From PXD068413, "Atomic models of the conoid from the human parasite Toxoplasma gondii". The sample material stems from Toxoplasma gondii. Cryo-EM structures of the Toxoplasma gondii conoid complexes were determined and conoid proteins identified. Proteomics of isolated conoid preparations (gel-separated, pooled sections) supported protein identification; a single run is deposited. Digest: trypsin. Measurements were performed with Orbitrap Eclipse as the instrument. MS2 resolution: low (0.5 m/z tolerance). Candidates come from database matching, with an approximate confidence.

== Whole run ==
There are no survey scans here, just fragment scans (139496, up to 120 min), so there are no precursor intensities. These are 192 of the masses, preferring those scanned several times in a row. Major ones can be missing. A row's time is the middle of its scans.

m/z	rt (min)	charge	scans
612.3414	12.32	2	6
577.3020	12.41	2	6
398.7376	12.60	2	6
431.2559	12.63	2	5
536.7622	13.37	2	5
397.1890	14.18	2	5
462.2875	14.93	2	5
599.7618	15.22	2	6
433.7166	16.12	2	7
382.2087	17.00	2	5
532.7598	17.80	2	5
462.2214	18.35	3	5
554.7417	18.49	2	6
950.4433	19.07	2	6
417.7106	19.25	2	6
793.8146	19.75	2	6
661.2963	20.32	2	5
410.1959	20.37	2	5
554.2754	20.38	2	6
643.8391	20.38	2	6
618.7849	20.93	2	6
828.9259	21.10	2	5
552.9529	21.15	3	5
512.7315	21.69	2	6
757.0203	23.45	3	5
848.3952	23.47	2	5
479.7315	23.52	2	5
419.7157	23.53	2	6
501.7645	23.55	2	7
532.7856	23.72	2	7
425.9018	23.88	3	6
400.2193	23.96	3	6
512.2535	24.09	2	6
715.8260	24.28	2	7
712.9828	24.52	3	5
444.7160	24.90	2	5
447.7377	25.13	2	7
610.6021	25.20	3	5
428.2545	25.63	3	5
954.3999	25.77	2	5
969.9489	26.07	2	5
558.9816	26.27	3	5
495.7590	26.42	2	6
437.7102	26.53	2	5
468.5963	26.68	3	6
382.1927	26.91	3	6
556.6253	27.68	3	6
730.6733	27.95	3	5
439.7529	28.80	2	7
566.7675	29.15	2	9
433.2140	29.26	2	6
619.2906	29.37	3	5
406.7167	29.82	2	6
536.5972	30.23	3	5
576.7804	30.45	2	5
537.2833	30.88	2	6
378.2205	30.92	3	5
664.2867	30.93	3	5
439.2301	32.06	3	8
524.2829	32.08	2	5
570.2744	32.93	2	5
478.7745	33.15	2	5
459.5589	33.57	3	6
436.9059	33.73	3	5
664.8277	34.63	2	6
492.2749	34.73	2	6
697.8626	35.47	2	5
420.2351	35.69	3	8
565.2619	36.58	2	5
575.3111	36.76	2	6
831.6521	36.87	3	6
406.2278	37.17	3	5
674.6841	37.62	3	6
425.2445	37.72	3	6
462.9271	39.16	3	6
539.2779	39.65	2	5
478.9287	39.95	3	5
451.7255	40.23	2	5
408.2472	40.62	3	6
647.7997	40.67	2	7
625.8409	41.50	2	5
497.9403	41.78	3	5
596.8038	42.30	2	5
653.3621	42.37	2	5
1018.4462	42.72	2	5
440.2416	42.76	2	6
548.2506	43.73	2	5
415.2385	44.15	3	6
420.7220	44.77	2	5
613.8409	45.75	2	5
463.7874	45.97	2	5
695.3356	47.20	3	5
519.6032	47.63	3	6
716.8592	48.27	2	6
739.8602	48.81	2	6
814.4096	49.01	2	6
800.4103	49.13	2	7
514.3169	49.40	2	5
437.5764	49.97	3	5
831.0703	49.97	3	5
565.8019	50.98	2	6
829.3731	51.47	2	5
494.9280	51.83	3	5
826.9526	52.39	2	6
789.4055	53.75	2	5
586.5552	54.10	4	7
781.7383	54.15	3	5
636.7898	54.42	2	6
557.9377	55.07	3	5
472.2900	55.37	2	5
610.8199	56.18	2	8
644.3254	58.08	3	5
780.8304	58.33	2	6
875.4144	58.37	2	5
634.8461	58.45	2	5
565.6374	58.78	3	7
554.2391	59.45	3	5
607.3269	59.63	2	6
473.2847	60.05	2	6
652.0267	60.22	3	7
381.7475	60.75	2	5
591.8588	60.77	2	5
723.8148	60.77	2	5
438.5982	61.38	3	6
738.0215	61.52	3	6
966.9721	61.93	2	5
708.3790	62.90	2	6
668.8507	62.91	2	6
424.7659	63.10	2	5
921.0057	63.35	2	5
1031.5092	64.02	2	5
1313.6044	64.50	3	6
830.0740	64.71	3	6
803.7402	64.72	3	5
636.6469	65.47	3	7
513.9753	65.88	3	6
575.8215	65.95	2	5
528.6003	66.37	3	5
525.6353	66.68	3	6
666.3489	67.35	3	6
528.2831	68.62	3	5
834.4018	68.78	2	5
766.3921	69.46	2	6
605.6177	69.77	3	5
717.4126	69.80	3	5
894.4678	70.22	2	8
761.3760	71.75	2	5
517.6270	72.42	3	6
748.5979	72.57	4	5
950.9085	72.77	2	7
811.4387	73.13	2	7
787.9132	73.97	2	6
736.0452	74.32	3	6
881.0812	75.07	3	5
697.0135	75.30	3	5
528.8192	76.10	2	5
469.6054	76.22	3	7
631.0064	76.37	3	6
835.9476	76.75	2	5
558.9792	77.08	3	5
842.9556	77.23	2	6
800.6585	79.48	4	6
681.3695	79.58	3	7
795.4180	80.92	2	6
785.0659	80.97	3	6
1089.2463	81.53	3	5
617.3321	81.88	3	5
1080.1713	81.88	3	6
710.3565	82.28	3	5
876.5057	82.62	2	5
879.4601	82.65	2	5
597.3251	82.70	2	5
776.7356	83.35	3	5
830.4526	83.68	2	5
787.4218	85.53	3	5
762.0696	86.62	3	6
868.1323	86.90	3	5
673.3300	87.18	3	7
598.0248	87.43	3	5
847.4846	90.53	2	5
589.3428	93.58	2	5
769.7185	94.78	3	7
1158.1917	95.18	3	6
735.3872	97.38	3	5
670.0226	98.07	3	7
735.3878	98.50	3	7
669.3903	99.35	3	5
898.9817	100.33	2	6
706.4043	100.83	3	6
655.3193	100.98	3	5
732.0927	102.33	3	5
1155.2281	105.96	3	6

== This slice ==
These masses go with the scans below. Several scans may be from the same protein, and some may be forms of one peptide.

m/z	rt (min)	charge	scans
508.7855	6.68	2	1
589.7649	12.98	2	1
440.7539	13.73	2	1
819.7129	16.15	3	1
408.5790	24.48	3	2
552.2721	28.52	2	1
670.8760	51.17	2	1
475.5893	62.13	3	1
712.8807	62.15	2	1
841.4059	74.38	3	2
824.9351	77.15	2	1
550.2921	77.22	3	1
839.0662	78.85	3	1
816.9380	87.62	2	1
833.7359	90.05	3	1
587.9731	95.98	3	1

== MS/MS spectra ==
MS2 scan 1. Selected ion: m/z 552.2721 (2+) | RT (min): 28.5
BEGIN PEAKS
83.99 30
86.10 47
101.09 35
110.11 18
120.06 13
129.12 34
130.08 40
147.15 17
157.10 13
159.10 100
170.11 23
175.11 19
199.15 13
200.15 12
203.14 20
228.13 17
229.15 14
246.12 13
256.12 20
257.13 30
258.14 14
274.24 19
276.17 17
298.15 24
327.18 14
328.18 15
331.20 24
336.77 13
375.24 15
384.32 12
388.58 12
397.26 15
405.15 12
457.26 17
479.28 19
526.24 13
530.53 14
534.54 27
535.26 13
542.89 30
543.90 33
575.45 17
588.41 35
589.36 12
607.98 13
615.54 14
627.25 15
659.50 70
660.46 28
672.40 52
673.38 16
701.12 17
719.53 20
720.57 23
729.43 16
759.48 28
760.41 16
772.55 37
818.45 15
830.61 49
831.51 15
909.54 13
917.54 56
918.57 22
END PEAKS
Putative peptide: WSASPAEVEK
How sure: 0.99
Also possible: none in contention
From: Guanylate-binding protein, N-terminal domain-containing protein (TGME49_304990, A0A125YQM6)
Interpreted peaks: y1-H2O 129.12; y1 147.15; a2 246.12; b2-H2O 256.12; b2 274.24; y2 276.17; b3-H2O 327.18; y6++ 336.77; y3 375.24; precursor-H2O++ 542.89; y5 575.45; y6 672.40; y6 13C 673.38; b7 729.43; y7 759.48; y7 13C 760.41; y8 830.61; y8 13C 831.51; y9 917.54; y9 13C 918.57

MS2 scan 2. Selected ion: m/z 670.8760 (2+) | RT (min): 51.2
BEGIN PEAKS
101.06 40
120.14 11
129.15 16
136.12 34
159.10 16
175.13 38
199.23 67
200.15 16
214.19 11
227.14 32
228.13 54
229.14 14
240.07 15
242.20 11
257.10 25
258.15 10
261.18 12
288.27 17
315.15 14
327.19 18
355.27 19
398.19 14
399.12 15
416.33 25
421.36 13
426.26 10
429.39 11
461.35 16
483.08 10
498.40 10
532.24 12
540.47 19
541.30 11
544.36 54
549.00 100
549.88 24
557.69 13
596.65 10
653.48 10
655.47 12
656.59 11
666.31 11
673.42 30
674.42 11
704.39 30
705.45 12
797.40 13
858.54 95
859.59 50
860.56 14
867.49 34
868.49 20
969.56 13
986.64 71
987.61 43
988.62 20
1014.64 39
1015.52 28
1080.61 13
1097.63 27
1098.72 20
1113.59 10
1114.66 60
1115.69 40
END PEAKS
Putative peptide: LLQQWQQQIR
How sure: 0.99
Also possible: none in contention
From: Guanylate-binding protein, N-terminal domain-containing protein (TGME49_304990, A0A125YQM6)
Interpreted peaks: imm W 159.10; y1 175.13; a2 199.23; b2 227.14; y2 288.27; b3 355.27; y3 416.33; y4 544.36; b6 797.40; y6 858.54; y6 13C 859.59; y7-NH3 969.56; y7 986.64; y7 13C 987.61; y8-NH3 1097.63; y8-NH3 13C 1098.72; y8 1114.66; y8 13C 1115.69

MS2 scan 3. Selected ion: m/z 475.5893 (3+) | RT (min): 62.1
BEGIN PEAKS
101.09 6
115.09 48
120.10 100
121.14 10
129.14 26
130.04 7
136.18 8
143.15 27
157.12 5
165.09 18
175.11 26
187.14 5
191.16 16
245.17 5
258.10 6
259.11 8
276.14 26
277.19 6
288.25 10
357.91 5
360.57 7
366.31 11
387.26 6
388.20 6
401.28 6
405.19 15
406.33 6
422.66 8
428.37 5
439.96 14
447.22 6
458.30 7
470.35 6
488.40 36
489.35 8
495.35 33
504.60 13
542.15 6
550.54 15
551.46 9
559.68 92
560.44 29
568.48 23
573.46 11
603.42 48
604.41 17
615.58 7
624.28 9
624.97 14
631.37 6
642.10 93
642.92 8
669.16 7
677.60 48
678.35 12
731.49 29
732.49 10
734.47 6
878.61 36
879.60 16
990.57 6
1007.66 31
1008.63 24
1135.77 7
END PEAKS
Putative peptide: AAFQEFKDSLLR
How sure: 0.99
Also possible: none in contention
From: Guanylate-binding protein, N-terminal domain-containing protein (TGME49_304990, A0A125YQM6)
Interpreted peaks: a2 115.09; imm F 120.10; b2 143.15; y1-H2O 157.12; y1 175.11; y2 288.25; y6++ 366.31; y7++ 439.96; y4-H2O 470.35; y4 488.40; y4 13C 489.35; y8-H2O++ 495.35; y8++ 504.60; y9++ 568.48; y5 603.42; y5 13C 604.41; y10++ 642.10; y11++ 677.60; y6 731.49; y6 13C 732.49; y7 878.61; y7 13C 879.60; y8-NH3 990.57; y8 1007.66; y8 13C 1008.63; y9 1135.77

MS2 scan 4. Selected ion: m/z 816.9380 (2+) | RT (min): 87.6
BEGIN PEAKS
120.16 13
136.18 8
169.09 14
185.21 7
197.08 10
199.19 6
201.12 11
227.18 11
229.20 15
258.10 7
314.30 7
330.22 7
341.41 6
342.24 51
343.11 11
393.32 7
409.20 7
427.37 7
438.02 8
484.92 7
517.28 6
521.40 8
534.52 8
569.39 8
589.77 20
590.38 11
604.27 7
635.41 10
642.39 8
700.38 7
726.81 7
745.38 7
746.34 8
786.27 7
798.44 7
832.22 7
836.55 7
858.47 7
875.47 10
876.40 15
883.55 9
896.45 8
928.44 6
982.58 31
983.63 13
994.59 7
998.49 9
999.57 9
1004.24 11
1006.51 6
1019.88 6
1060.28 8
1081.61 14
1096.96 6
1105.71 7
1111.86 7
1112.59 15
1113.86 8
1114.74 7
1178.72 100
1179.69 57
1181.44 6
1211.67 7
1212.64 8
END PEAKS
Putative peptide: LDLLPVSEMTPVYR
How sure: 0.99
Also possible: none in contention
From: Guanylate-binding protein, N-terminal domain-containing protein (TGME49_304990, A0A125YQM6)
Interpreted peaks: imm Y 136.18; a2 201.12; b2 229.20; a3 314.30; b3 342.24; a4 427.37; y4-NH3 517.28; y10++ 589.77; y5 635.41; y8 982.58; y8 13C 983.63; b9 998.49; y9 1081.61; y10 1178.72; y10 13C 1179.69

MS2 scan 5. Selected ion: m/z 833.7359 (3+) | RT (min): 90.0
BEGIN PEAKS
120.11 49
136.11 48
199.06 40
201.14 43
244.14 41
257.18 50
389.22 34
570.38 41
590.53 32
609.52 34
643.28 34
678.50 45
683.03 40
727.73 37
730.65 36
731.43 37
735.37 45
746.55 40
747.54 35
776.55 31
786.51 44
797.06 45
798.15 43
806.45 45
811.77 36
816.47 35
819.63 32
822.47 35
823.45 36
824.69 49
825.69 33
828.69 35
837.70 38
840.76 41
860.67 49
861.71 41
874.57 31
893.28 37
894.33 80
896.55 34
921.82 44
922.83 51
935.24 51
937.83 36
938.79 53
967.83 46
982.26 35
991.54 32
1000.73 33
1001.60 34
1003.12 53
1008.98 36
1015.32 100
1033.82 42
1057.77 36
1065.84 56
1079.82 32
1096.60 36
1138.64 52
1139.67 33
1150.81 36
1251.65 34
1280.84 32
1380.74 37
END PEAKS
Putative peptide: AANLNM(+15.99)FENVQIFMNHFSTVR
How sure: 0.99
Also possible: none in contention
From: Guanylate-binding protein, N-terminal domain-containing protein (TGME49_304990, A0A125YQM6)
Interpreted peaks: imm F 120.11; b3 257.18; y5 609.52; y6 746.55; y13++ 797.06; y7 860.67; y15++ 935.24; y8 991.54; y17++ 1065.84; y9 1138.64; y9 13C 1139.67; y10 1251.65

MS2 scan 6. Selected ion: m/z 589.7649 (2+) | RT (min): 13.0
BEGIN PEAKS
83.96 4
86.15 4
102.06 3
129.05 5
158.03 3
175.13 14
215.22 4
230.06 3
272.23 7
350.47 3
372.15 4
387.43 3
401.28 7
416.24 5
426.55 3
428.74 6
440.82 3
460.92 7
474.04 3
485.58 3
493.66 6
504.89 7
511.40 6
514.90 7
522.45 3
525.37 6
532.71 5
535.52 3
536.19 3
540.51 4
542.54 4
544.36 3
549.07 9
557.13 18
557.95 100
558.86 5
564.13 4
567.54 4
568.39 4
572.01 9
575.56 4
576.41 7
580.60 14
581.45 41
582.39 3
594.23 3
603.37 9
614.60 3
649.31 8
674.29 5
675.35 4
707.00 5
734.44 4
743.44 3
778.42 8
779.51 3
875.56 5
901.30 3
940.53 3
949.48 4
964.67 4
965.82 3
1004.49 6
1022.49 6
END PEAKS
Putative peptide: REDSDALC(+57.02)GR
How sure: 0.98
Also possible: none in contention
From: Guanylate-binding protein, N-terminal domain-containing protein (TGME49_304990, A0A125YQM6)
Interpreted peaks: imm L/I 86.15; y1 175.13; y2-NH3 215.22; b3 401.28; y5 576.41; precursor-H2O++ 580.60; b5 603.37; b6 674.29; y7 778.42; y7 13C 779.51; y9 1022.49

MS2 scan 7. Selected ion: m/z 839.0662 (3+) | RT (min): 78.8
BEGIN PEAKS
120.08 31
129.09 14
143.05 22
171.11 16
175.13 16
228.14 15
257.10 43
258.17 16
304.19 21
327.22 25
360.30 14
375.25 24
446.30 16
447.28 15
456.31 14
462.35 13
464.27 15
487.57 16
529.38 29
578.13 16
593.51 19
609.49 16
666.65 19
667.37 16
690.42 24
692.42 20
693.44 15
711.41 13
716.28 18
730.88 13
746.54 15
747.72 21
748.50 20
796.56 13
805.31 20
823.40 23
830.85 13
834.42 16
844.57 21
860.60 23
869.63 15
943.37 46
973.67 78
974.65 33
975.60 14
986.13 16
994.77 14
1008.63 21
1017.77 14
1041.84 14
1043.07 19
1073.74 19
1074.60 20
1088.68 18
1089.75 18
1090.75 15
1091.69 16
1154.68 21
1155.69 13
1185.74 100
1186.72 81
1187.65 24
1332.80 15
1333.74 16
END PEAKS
Relative to scan 5, the neutral mass is about 15.99 Da heavier. Shared peaks include scan 5's b3 and y5. Shifted by that mass, divided by the ion's charge: scan 5's y9 to 1154.68, y15++ to 943.37, y17++ to 1073.74.
Putative peptide: AANLNM(+15.99)FENVQIFM(+15.99)NHFSTVR
How sure: 0.99
Also possible: none in contention
From: Guanylate-binding protein, N-terminal domain-containing protein (TGME49_304990, A0A125YQM6)
Interpreted peaks: imm F 120.08; b2 143.05; y1 175.13; b3 257.10; y3 375.25; a5 456.31; y4 462.35; y5 609.49; y17+++ 716.28; y7 or y14-H2O++ 860.60; y14++ 869.63; y15++ 943.37; y17++ 1073.74; y9 1154.68; y9 13C 1155.69

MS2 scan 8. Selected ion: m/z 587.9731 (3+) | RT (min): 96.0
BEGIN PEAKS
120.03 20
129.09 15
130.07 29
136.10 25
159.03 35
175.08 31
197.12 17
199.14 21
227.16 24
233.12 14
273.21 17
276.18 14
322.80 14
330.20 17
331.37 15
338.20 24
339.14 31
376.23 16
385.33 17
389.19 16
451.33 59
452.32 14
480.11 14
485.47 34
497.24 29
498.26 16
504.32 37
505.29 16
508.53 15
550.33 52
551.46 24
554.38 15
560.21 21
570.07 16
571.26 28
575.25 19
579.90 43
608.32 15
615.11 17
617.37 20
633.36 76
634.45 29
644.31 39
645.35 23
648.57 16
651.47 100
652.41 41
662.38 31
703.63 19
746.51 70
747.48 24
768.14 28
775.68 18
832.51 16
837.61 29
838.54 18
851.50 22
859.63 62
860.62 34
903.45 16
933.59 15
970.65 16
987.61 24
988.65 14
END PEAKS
Putative peptide: M(+15.99)IDAQSLQLLEDLTR
How sure: 0.99
Also possible: none in contention
From: Guanylate-binding protein, N-terminal domain-containing protein (TGME49_304990, A0A125YQM6)
Interpreted peaks: a1 120.03; y1 175.08; a2 233.12; y2 276.18; b3 376.23; y3 389.19; y4 504.32; y4 13C 505.29; b5 575.25; y5 633.36; y5 13C 634.45; b6-H2O 644.31; b6 662.38; y6 746.51; y6 13C 747.48; y7 859.63; y7 13C 860.62; b8 903.45; y8 987.61; y8 13C 988.65

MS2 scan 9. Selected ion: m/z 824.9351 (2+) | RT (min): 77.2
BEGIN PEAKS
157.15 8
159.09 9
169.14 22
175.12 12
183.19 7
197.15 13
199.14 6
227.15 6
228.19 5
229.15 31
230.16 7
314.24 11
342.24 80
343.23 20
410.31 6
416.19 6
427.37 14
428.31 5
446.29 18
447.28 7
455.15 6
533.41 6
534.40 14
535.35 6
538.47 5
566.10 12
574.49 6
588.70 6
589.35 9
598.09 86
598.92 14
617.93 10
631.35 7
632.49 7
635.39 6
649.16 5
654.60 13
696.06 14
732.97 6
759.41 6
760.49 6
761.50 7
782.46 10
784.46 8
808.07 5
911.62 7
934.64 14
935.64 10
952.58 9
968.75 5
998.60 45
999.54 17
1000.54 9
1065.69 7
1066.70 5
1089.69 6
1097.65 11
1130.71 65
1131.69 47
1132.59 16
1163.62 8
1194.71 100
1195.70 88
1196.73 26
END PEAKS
Against scan 4, the neutral mass is about 15.99 Da heavier. The peaks in common include that scan's b2, b3 and y5. Moved by the same mass, divided by the ion's charge: that scan's y8 to 998.60, y9 to 1097.65, y10 to 1194.71, y10++ to 598.09.
Putative peptide: LDLLPVSEM(+15.99)TPVYR
How sure: 0.99
Also possible: none in contention
From: Guanylate-binding protein, N-terminal domain-containing protein (TGME49_304990, A0A125YQM6)
Interpreted peaks: y1-H2O 157.15; y1 175.12; b2 229.15; a3 314.24; b3 342.24; a4 427.37; y4 or b5-H2O 534.40; y10++ 598.09; y5 635.39; y11++ 654.60; y6 782.46; y7 911.62; y8 998.60; y8 13C 999.54; y9 1097.65; y10 1194.71; y10 13C 1195.70

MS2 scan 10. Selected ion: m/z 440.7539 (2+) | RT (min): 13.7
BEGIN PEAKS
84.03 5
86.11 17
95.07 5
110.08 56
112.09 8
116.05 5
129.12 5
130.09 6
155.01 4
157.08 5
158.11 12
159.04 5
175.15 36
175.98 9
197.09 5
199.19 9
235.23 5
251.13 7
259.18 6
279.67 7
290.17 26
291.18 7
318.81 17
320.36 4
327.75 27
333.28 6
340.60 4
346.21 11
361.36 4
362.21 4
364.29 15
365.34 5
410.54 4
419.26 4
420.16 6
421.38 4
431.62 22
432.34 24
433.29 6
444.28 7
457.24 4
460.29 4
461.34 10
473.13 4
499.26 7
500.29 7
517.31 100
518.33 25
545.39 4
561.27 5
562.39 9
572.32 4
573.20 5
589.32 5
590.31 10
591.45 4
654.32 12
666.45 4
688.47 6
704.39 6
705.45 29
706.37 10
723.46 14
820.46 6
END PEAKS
Putative peptide: LLHPSTGR
How sure: 0.95
Also possible: none in contention
From: Guanylate-binding protein, N-terminal domain-containing protein (TGME49_304990, A0A125YQM6)
Interpreted peaks: imm H 110.08; y1-NH3 158.11; y1 175.15; a2 199.19; y5++ 259.18; y6-H2O++ 318.81; y6++ 327.75; y3 333.28; b3-H2O 346.21; b3 364.29; b3 13C 365.34; y4 420.16; precursor-H2O++ 431.62; b4 461.34; y5-H2O 499.26; y5-NH3 500.29; y5 517.31; y5 13C 518.33; y6 654.32; b7-H2O 688.47

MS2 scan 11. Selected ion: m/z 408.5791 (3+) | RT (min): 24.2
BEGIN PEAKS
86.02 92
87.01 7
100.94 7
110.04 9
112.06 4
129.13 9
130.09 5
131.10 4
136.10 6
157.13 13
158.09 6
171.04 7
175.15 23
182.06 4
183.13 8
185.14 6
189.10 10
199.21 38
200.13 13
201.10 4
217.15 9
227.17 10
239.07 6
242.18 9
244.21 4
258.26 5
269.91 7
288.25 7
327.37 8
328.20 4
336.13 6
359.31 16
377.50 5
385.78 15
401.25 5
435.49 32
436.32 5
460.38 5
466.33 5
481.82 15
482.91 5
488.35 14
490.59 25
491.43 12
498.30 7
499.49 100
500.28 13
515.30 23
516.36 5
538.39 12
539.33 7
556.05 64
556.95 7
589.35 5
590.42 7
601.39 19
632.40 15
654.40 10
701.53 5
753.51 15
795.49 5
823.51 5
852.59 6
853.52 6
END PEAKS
Putative peptide: LLQVVRPNER
How sure: 0.99
Also possible: none in contention
From: Guanylate-binding protein, N-terminal domain-containing protein (TGME49_304990, A0A125YQM6)
Interpreted peaks: imm L/I 86.02; y1-H2O 157.13; y1 175.15; a2 199.21; b2 227.17; y5++ 336.13; y6++ 385.78; y3-NH3 401.25; y7++ 435.49; y4-NH3 498.30; y8++ 499.49; y4 515.30; y4 13C 516.36; y9++ 556.05; y5-NH3 654.40

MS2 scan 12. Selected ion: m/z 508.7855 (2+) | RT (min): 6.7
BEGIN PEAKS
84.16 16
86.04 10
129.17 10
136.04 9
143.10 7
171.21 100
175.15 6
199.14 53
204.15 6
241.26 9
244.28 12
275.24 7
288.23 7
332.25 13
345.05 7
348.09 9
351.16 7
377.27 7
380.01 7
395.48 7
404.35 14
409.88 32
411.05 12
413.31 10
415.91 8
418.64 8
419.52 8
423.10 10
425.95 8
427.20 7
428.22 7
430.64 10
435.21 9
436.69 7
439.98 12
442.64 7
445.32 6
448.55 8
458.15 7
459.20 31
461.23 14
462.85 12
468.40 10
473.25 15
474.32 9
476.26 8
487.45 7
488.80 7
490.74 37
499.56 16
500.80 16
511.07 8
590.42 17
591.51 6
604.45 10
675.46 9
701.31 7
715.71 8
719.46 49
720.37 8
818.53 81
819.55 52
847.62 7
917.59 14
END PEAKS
Putative peptide: VVVEEEKGK
How sure: 0.99
Also possible: none in contention
From: Guanylate-binding protein, N-terminal domain-containing protein (TGME49_304990, A0A125YQM6)
Interpreted peaks: y1-H2O 129.17; a2 171.21; b2 199.14; y2 204.15; y3 332.25; y7++ 409.88; y8++ 459.20; y4 461.23; y5 590.42; y5 13C 591.51; y6 719.46; y6 13C 720.37; y7 818.53; y7 13C 819.55; y8 917.59

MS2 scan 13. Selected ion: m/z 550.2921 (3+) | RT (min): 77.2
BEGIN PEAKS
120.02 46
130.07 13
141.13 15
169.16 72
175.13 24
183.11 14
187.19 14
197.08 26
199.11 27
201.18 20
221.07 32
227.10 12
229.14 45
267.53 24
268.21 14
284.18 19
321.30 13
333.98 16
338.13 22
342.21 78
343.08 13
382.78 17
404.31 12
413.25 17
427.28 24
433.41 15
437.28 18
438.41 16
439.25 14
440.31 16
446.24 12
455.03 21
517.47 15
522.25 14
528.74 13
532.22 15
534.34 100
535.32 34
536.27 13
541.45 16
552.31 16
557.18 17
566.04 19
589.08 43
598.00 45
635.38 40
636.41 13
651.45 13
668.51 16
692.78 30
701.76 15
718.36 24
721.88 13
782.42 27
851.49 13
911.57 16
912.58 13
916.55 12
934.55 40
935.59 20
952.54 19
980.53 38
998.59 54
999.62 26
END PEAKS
The same neutral mass as scan 9, in a different charge state and at about the same time. The peaks in common include scan 9's b2, b3, y1, y5, y6, y7, y8 and y10++.
Putative peptide: LDLLPVSEM(+15.99)TPVYR
How sure: 0.99
Also possible: none in contention
From: Guanylate-binding protein, N-terminal domain-containing protein (TGME49_304990, A0A125YQM6)
Interpreted peaks: y1 175.13; a2 201.18; b2 229.14; y2 338.13; b3 342.21; a4 427.28; y3 437.28; y4 534.34; y4 13C 535.32; b5 552.31; y10++ 598.00; y5 635.38; y5 13C 636.41; b6 651.45; y6 782.42; y7 911.57; y8 998.59; y8 13C 999.62

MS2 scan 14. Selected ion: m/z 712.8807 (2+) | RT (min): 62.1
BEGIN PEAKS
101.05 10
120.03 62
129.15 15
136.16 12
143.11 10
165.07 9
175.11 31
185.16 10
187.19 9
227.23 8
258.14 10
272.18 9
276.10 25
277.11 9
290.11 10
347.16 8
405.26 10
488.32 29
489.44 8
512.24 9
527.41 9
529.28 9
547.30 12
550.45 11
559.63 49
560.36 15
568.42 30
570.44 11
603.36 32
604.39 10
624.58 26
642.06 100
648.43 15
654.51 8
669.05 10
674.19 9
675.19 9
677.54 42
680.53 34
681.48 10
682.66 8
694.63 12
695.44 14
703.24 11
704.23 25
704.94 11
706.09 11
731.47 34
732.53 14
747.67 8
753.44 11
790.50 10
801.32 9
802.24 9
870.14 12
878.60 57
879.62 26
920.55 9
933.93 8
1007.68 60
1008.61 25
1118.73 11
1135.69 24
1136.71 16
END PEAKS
Same neutral mass as scan 3, at another charge and at about the same time. Recurring here: that scan's y5, y6, y7, y8, y9, y9++, y10++ and y11++.
Putative peptide: AAFQEFKDSLLR
How sure: 0.99
Also possible: none in contention
From: Guanylate-binding protein, N-terminal domain-containing protein (TGME49_304990, A0A125YQM6)
Interpreted peaks: imm F 120.03; b2 143.11; y1 175.11; b3-H2O 272.18; b3 290.11; y4 488.32; y4 13C 489.44; b5-H2O 529.28; b5 547.30; y9++ 568.42; y5 603.36; y5 13C 604.39; y10++ 642.06; y11++ 677.54; y6 731.47; y6 13C 732.53; y7 878.60; y7 13C 879.62; y8 1007.68; y8 13C 1008.61; y9 1135.69; y9 13C 1136.71

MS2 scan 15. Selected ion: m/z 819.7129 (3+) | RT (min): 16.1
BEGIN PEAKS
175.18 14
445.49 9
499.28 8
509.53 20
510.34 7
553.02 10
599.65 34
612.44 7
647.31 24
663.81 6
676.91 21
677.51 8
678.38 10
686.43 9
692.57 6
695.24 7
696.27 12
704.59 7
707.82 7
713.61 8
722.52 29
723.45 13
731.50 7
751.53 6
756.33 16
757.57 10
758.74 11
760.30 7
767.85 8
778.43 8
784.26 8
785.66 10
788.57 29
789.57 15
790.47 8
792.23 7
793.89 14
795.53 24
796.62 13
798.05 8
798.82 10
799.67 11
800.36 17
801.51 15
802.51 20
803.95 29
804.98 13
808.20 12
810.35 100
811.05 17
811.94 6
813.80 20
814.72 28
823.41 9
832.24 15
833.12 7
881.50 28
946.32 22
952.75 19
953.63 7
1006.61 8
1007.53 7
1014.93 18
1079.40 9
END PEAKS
Putative peptide: GENEHEVSGEVGTDKEVTDNRR
How sure: 0.99
Also possible: none in contention
From: Guanylate-binding protein, N-terminal domain-containing protein (TGME49_304990, A0A125YQM6)
Interpreted peaks: y1 175.18; y7++ or y3 445.49; y8++ 509.53; b17+++ 599.65; y18+++ 676.91; y12++ 695.24; b6 696.27; b7-NH3 778.43; y14++ 788.57; precursor-H2O+++ 813.80; y15++ 832.24; y16++ 881.50; y17++ 946.32; y18++ 1014.93; y19++ 1079.40

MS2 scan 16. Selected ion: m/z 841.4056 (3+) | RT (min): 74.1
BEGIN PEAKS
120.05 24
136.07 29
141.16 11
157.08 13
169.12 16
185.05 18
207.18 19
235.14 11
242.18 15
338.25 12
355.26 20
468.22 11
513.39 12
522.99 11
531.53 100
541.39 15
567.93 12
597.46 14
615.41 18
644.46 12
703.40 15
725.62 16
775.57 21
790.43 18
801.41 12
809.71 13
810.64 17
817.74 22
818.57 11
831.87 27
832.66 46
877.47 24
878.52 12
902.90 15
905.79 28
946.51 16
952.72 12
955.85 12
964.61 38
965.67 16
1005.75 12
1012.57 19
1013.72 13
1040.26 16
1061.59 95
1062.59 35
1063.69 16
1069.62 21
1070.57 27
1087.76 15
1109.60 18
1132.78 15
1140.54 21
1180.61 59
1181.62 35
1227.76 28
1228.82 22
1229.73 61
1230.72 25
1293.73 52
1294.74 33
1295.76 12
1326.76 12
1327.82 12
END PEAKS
Putative peptide: SFYDSIHC(+57.02)VALPAPSSSSEALQR
How sure: 0.99
Also possible: none in contention
From: Guanylate-binding protein, N-terminal domain-containing protein (TGME49_304990, A0A125YQM6)
Interpreted peaks: imm F 120.05; imm Y 136.07; a2 207.18; b2 235.14; b4 513.39; y10++ 531.53; y12++ 615.41; y6 703.40; y7 790.43; y8 877.47; y8 13C 878.52; y17++ 905.79; y9-H2O 946.51; y9 964.61; y9 13C 965.67; y19++ 1005.75; y10 1061.59; y10 13C 1062.59; b9 1109.60; y11 1132.78; b10 1180.61; b10 13C 1181.62; y12 1229.73; y12 13C 1230.72; b11 1293.73; b11 13C 1294.74

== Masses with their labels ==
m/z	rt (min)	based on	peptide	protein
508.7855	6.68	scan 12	VVVEEEKGK	Guanylate-binding protein, N-terminal domain-containing protein (A0A125YQM6)
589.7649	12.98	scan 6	REDSDALC(+57.02)GR	Guanylate-binding protein, N-terminal domain-containing protein (A0A125YQM6)
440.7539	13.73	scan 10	LLHPSTGR	Guanylate-binding protein, N-terminal domain-containing protein (A0A125YQM6)
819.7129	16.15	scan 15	GENEHEVSGEVGTDKEVTDNRR	Guanylate-binding protein, N-terminal domain-containing protein (A0A125YQM6)
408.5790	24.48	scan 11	LLQVVRPNER	Guanylate-binding protein, N-terminal domain-containing protein (A0A125YQM6)
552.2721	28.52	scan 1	WSASPAEVEK	Guanylate-binding protein, N-terminal domain-containing protein (A0A125YQM6)
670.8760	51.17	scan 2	LLQQWQQQIR	Guanylate-binding protein, N-terminal domain-containing protein (A0A125YQM6)
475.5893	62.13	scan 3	AAFQEFKDSLLR	Guanylate-binding protein, N-terminal domain-containing protein (A0A125YQM6)
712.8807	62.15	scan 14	AAFQEFKDSLLR	Guanylate-binding protein, N-terminal domain-containing protein (A0A125YQM6)
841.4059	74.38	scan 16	SFYDSIHC(+57.02)VALPAPSSSSEALQR	Guanylate-binding protein, N-terminal domain-containing protein (A0A125YQM6)
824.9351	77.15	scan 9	LDLLPVSEM(+15.99)TPVYR	Guanylate-binding protein, N-terminal domain-containing protein (A0A125YQM6)
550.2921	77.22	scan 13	LDLLPVSEM(+15.99)TPVYR	Guanylate-binding protein, N-terminal domain-containing protein (A0A125YQM6)
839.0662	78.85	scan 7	AANLNM(+15.99)FENVQIFM(+15.99)NHFSTVR	Guanylate-binding protein, N-terminal domain-containing protein (A0A125YQM6)
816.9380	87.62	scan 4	LDLLPVSEMTPVYR	Guanylate-binding protein, N-terminal domain-containing protein (A0A125YQM6)
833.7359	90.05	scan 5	AANLNM(+15.99)FENVQIFMNHFSTVR	Guanylate-binding protein, N-terminal domain-containing protein (A0A125YQM6)
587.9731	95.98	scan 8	M(+15.99)IDAQSLQLLEDLTR	Guanylate-binding protein, N-terminal domain-containing protein (A0A125YQM6)

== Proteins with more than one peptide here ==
- Scans 1, 2, 3, 4, 5, 6, 7, 8, 9, 10, 11, 12, 13, 14, 15 and 16: 12 peptides of Guanylate-binding protein, N-terminal domain-containing protein (TGME49_304990, A0A125YQM6). These scans cover residues 154-163, 270-278, 334-348, 454-463, 492-540, 552-559, 579-588, 596-617, 640-660 and 702-711 of its 1281 residues.